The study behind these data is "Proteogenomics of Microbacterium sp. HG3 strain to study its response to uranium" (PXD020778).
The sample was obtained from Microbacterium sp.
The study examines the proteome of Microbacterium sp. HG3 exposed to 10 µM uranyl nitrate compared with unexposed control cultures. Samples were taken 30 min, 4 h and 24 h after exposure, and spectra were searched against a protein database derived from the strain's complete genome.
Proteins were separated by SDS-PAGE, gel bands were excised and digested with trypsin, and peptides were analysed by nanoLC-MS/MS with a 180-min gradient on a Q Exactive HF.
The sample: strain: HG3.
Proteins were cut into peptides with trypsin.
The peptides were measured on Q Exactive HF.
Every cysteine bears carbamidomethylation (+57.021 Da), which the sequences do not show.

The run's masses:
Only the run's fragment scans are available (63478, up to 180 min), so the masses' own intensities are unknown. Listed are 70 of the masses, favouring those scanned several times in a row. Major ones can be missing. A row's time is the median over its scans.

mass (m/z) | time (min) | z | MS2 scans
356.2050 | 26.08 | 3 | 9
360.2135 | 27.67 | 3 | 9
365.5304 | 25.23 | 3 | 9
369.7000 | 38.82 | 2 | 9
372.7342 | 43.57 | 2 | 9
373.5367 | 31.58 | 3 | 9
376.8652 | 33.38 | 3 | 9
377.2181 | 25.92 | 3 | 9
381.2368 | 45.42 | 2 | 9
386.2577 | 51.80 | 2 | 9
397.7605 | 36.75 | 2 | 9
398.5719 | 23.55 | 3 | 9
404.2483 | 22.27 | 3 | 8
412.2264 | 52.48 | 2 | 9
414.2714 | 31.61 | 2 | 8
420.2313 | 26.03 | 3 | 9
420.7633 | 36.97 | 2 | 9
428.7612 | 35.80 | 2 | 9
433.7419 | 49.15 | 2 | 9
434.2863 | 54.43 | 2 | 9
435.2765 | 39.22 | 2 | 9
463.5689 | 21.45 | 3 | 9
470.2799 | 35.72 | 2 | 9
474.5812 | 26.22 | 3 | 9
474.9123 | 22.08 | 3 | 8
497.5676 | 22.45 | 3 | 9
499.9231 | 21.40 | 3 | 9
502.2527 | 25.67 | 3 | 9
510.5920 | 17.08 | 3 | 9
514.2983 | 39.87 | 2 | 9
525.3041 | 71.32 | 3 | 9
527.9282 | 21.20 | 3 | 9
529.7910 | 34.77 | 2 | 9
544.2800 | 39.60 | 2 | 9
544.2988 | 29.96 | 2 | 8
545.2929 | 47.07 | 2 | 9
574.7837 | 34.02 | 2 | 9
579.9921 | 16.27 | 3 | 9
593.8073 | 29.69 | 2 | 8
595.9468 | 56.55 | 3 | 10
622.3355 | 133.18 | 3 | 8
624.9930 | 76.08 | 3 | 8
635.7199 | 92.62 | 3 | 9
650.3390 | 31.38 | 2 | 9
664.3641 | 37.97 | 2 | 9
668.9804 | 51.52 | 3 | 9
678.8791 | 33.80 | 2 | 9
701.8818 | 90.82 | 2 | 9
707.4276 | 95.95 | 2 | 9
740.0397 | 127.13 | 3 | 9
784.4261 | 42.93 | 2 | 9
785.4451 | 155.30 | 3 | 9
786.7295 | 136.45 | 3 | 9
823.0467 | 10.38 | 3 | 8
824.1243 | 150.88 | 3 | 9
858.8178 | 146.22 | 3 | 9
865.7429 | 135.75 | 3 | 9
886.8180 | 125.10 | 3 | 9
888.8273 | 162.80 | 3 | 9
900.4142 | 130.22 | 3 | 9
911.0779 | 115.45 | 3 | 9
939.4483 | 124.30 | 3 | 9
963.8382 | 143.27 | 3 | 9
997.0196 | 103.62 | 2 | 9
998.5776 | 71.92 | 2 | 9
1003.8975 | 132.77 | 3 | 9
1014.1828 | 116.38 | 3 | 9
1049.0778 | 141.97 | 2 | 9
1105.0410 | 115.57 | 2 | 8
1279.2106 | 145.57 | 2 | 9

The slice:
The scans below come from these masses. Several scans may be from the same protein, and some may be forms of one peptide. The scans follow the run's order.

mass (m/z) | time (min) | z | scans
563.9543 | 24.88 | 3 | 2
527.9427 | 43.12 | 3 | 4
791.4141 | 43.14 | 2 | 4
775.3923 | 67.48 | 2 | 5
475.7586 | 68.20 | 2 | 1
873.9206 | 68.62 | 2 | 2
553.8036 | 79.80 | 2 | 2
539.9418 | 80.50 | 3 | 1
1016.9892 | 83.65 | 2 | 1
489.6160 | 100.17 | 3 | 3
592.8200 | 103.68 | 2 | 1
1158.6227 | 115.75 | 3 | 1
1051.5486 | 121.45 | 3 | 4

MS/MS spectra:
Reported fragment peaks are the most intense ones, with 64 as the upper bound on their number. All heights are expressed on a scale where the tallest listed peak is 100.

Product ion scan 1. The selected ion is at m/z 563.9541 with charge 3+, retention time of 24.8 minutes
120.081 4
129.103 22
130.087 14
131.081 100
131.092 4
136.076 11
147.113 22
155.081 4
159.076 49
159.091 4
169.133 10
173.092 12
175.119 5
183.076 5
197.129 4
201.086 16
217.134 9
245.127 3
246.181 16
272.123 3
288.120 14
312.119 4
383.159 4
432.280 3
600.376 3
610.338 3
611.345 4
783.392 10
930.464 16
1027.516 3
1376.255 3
Proposed sequence: SAEAEAIDRM[+15.9949]PASVVK 90%
Source protein: Sigma-70 family RNA polymerase sigma factor (NMQ05_11200, A0ACD4BC03, Microbacterium maritypicum)
Explained peaks: 147.113 [y1+], 246.181 [y2+], 432.280 [y4+], 600.376 [y6+], 159.076 [b2+], 288.120 [b3+], 129.103 [y1-H2O+], 130.087 [y1-NH3+], 131.081 [a2+], 173.092 [int AE-CO], 183.076 [int AE-H2O], 201.086 [int AE], 272.123 [int AEA], 131.092 [y1-NH3+ 13C]

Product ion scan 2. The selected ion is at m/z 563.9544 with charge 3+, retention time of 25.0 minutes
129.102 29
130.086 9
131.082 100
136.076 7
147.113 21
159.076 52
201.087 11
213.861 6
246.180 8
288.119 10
The same precursor as scan 1 and at about the same time. Recurring here: scan 1's b2+, b3+, y1+ and y2+.
Proposed sequence: SAEAEAIDRM[+15.9949]PASVVK 90%
Source protein: Sigma-70 family RNA polymerase sigma factor (NMQ05_11200, A0ACD4BC03, Microbacterium maritypicum)
Explained peaks: 147.113 [y1+], 246.180 [y2+], 159.076 [b2+], 288.119 [b3+], 129.102 [y1-H2O+], 130.086 [y1-NH3+], 131.082 [a2+], 201.087 [int AE]

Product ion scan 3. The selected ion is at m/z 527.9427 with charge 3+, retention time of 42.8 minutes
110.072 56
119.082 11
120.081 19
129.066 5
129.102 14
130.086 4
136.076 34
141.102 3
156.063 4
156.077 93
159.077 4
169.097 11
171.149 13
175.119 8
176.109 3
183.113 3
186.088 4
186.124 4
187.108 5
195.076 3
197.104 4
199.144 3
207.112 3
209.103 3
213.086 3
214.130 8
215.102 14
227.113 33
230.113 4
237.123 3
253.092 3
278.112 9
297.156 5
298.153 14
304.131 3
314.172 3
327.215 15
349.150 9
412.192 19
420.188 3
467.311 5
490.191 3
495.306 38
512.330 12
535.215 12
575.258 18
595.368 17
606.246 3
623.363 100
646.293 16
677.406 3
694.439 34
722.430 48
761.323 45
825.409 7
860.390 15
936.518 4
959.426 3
Proposed sequence: GRIPAQVVDAYNAAH 99%
Source protein: Lsr2 family protein (F6W70_04125, A0AAD3ZZ37, Microbacterium maritypicum)
Explained peaks: 156.077 [y1+], 227.113 [y2+], 298.153 [y3+], 412.192 [y4+], 575.258 [y5+], 646.293 [y6+], 761.323 [y7+], 860.390 [y8+], 214.130 [b2+], 327.215 [b3+], 495.306 [b5+], 623.363 [b6+], 722.430 [b7+], 936.518 [b9+], 209.103 [y2-H2O+], 197.104 [b2-NH3+], 467.311 [a5+], 595.368 [a6+], 694.439 [a7+], 141.102 [int PA-CO], 169.097 [int PA], 171.149 [int VV-CO], 186.088 [int NA], 187.108 [int VD-CO], 199.144 [int VV], 215.102 [int VD], 278.112 [int YN], 297.156 [int PAQ], 314.172 [int VVD], 349.150 [int AYN], 420.188 [int AYNA], 110.072 [imm(H)], 136.076 [imm(Y)]

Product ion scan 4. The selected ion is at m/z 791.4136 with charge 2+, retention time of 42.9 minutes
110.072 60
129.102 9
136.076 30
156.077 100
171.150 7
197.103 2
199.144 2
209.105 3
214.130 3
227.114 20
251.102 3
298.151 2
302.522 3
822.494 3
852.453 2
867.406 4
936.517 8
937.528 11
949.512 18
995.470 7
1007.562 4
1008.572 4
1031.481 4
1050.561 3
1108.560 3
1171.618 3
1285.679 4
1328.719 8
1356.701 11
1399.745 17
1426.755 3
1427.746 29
Same neutral mass as scan 3, at another charge and at about the same time. The peaks in common include scan 3's b2+, b9+, y1+, y2+ and y3+.
Proposed sequence: GRIPAQVVDAYNAAH 90%
Source protein: Lsr2 family protein (F6W70_04125, A0AAD3ZZ37, Microbacterium maritypicum)
Explained peaks: 156.077 [y1+], 227.114 [y2+], 298.151 [y3+], 214.130 [b2+], 936.517 [b9+], 1007.562 [b10+], 209.105 [y2-H2O+], 197.103 [b2-NH3+], 171.150 [int VV-CO], 199.144 [int VV], 110.072 [imm(H)], 136.076 [imm(Y)], 1008.572 [b10+ 13C]

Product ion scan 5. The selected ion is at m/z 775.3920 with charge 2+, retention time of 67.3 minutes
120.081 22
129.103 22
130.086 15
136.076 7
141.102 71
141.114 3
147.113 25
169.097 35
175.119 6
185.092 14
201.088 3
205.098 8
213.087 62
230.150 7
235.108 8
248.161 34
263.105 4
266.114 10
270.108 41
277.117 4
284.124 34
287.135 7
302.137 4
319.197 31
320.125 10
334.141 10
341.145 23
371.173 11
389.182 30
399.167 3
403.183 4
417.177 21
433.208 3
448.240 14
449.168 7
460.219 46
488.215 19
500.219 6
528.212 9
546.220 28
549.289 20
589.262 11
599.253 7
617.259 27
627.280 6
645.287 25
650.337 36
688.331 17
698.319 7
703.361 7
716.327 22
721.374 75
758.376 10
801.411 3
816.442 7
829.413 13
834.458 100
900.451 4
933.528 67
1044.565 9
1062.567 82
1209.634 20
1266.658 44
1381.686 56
Proposed sequence: APDGFEVLATTEATK 99%
Explained peaks: 147.113 [y1+], 248.161 [y2+], 319.197 [y3+], 448.240 [y4+], 549.289 [y5+], 650.337 [y6+], 721.374 [y7+], 834.458 [y8+], 933.528 [y9+], 1062.567 [y10+], 1209.634 [y11+], 1266.658 [y12+], 1381.686 [y13+], 169.097 [b2+], 284.124 [b3+], 341.145 [b4+], 488.215 [b5+], 617.259 [b6+], 716.327 [b7+], 829.413 [b8+], 900.451 [b9+], 129.103 [y1-H2O+], 130.086 [y1-NH3+], 230.150 [y2-H2O+], 703.361 [y7-H2O+], 816.442 [y8-H2O+], 1044.565 [y10-H2O+], 266.114 [b3-H2O+], 599.253 [b6-H2O+], 698.319 [b7-H2O+], 141.102 [a2+], 460.219 [a5+], 589.262 [a6+], 688.331 [a7+], 801.411 [a8+], 185.092 [int PD-CO], 201.088 [int EA], 205.098 [int GF], 213.087 [int PD], 270.108 [int PDG], 277.117 [int FE], 302.137 [int TEA], 320.125 [int DGF], 334.141 [int GFE], 403.183 [int ATTE], 417.177 [int PDGF], 433.208 [int GFEV], 449.168 [int DGFE], 546.220 [int PDGFE], 645.287 [int PDGFEV], 120.081 [imm(F)]

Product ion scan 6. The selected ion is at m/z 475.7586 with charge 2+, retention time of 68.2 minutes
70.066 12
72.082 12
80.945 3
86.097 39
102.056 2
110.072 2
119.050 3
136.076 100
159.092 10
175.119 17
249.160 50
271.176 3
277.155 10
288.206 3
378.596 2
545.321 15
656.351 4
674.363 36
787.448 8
Proposed sequence: YLEAWLR 85%; or YIEAWLR 15%
Source protein: Malate synthase A (aceB, A0ACD4B455, Microbacterium maritypicum)
Explained peaks for the leading candidate: 175.119 [y1+], 288.206 [y2+], 545.321 [y4+], 674.363 [y5+], 787.448 [y6+], 277.155 [b2+], 271.176 [y2-NH3+], 656.351 [y5-H2O+], 249.160 [a2+], 86.097 [imm(L/I)], 102.056 [imm(E)], 136.076 [imm(Y)], 159.092 [imm(W)]

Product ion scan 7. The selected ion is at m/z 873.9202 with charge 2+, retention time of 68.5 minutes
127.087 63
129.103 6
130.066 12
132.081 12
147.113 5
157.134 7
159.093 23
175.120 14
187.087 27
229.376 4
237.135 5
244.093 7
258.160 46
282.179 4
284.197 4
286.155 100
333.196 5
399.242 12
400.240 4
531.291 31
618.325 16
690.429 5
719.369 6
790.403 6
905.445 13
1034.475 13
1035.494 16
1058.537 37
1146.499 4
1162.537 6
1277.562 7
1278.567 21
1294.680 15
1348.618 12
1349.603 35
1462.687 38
Proposed sequence: VWLADQEDATSPTWK 99%
Source protein: Malate synthase A (aceB, A0ACD4B455, Microbacterium maritypicum)
Explained peaks: 147.113 [y1+], 333.196 [y2+], 531.291 [y4+], 618.325 [y5+], 719.369 [y6+], 790.403 [y7+], 905.445 [y8+], 1034.475 [y9+], 1162.537 [y10+], 1277.562 [y11+], 1348.618 [y12+], 286.155 [b2+], 399.242 [b3+], 129.103 [y1-H2O+], 258.160 [a2+], 244.093 [int DQ], 159.093 [imm(W)]

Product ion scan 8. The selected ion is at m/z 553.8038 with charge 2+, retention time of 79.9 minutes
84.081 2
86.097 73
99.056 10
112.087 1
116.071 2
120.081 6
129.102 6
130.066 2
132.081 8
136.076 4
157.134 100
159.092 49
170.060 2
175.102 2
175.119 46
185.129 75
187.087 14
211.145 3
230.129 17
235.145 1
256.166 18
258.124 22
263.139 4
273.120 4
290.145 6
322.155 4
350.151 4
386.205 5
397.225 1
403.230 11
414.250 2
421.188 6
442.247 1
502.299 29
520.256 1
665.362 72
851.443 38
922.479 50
Proposed sequence: ALAWYVLDR 99%
Explained peaks: 175.119 [y1+], 290.145 [y2+], 403.230 [y3+], 502.299 [y4+], 665.362 [y5+], 851.443 [y6+], 922.479 [y7+], 185.129 [b2+], 256.166 [b3+], 442.247 [b4+], 273.120 [y2-NH3+], 386.205 [y3-NH3+], 157.134 [a2+], 414.250 [a4+], 230.129 [int AW-CO], 235.145 [int YV-CO], 258.124 [int AW], 263.139 [int YV], 322.155 [int WY-CO], 350.151 [int WY], 421.188 [int AWY], 520.256 [int AWYV], 86.097 [imm(L/I)], 112.087 [imm(R-NH3)], 136.076 [imm(Y)], 159.092 [imm(W)]

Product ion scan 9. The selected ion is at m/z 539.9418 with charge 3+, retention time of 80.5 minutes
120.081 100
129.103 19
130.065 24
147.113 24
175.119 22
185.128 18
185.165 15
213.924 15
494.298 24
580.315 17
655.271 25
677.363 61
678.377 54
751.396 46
Proposed sequence: NPADAADLVQETFVK 90%
Source protein: Sigma-70 family RNA polymerase sigma factor (NMQ05_11200, A0ACD4BC03, Microbacterium maritypicum)
Explained peaks: 147.113 [y1+], 494.298 [y4+], 751.396 [y6+], 655.271 [b7+], 129.103 [y1-H2O+], 120.081 [imm(F)]

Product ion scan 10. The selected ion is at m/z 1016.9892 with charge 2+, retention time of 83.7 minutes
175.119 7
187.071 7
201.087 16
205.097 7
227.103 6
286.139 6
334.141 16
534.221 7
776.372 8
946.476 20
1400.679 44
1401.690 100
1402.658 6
Proposed sequence: AEFGEVPEIDGISAGGMPTR 90%
Explained peaks: 175.119 [y1+], 776.372 [y8+], 946.476 [y10+], 1400.679 [y14+], 201.087 [b2+], 534.221 [b5+], 187.071 [int GE], 205.097 [int FG], 227.103 [int PE], 286.139 [int GEV], 334.141 [int EFG]

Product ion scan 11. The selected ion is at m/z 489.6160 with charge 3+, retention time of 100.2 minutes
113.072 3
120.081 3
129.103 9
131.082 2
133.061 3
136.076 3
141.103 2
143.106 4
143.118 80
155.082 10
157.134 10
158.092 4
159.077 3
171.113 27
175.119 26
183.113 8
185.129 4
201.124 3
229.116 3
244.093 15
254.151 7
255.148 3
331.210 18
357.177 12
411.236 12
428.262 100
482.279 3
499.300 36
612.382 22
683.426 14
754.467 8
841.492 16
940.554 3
Proposed sequence: GILDQVSAALAPGVR 99%
Explained peaks: 175.119 [y1+], 331.210 [y3+], 428.262 [y4+], 499.300 [y5+], 612.382 [y6+], 683.426 [y7+], 841.492 [y9+], 940.554 [y10+], 171.113 [b2+], 158.092 [y1-NH3+], 411.236 [y4-NH3+], 143.118 [a2+], 131.082 [int SA-CO], 155.082 [int PG], 157.134 [int AL-CO], 159.077 [int SA], 185.129 [int AL], 244.093 [int DQ], 254.151 [int PGV], 357.177 [int LDQ]

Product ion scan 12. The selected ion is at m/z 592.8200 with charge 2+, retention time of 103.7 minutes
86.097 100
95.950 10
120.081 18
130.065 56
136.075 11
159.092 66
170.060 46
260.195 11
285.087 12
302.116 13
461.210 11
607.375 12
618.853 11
Proposed sequence: WDYIFSIIK 90%
Source protein: Malate synthase A (aceB, A0ACD4B455, Microbacterium maritypicum)
Explained peaks: 260.195 [y2+], 607.375 [y5+], 302.116 [b2+], 86.097 [imm(L/I)], 120.081 [imm(F)], 136.075 [imm(Y)], 159.092 [imm(W)]

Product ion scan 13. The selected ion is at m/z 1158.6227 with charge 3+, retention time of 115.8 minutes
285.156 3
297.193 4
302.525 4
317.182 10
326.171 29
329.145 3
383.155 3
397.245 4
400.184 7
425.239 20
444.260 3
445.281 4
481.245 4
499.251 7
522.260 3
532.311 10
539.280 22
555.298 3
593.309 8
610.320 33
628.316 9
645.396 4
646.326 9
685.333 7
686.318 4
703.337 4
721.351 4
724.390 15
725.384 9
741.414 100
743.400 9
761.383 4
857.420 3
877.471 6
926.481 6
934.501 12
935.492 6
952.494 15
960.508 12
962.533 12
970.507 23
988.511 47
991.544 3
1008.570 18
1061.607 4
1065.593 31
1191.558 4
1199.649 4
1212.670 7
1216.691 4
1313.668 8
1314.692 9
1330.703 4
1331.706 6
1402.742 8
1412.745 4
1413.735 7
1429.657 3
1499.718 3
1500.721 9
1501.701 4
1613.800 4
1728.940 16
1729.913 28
Proposed sequence: no confident match

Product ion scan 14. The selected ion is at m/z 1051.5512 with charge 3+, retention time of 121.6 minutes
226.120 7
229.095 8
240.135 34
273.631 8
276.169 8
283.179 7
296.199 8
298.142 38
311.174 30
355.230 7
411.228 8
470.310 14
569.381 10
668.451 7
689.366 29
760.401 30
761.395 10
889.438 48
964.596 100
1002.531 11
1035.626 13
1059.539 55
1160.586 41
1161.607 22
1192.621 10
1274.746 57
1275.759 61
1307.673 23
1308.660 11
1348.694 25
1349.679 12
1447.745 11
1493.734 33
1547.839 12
Proposed sequence: GLAQSLNEHEIGVVVLGEFTGIEAGQEVTR 90%
Explained peaks: 276.169 [y2+], 689.366 [y6+], 760.401 [y7+], 889.438 [y8+], 1002.531 [y9+], 1059.539 [y10+], 1160.586 [y11+], 1307.673 [y12+], 1493.734 [y14+], 1192.621 [b11+], 1348.694 [b13+], 1447.745 [b14+], 1161.607 [y22-H2O++]

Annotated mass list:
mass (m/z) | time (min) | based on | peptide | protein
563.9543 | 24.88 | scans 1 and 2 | SAEAEAIDRM[+15.9949]PASVVK | Sigma-70 family RNA polymerase sigma factor (A0ACD4BC03)
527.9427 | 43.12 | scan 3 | GRIPAQVVDAYNAAH | Lsr2 family protein (A0AAD3ZZ37)
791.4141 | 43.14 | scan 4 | GRIPAQVVDAYNAAH | Lsr2 family protein (A0AAD3ZZ37)
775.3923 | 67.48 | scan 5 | APDGFEVLATTEATK | -
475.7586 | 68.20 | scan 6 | YLEAWLR | aceB
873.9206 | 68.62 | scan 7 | VWLADQEDATSPTWK | aceB
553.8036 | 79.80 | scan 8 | ALAWYVLDR | -
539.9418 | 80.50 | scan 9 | NPADAADLVQETFVK | Sigma-70 family RNA polymerase sigma factor (A0ACD4BC03)
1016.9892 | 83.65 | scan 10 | AEFGEVPEIDGISAGGMPTR | -
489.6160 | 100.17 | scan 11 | GILDQVSAALAPGVR | -
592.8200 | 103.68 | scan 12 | WDYIFSIIK | aceB
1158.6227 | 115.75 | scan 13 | unknown | -
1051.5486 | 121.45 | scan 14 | GLAQSLNEHEIGVVVLGEFTGIEAGQEVTR | -

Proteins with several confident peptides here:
- Scans 1, 2 and 9: 2 peptides of Sigma-70 family RNA polymerase sigma factor (NMQ05_11200, A0ACD4BC03, Microbacterium maritypicum). These scans cover residues 39-53 and 116-131 of its 202 residues.
- Scans 6, 7 and 12: 3 peptides of Malate synthase A (aceB, A0ACD4B455, Microbacterium maritypicum). These scans cover residues 125-139, 295-303 and 448-454 of its 551 residues.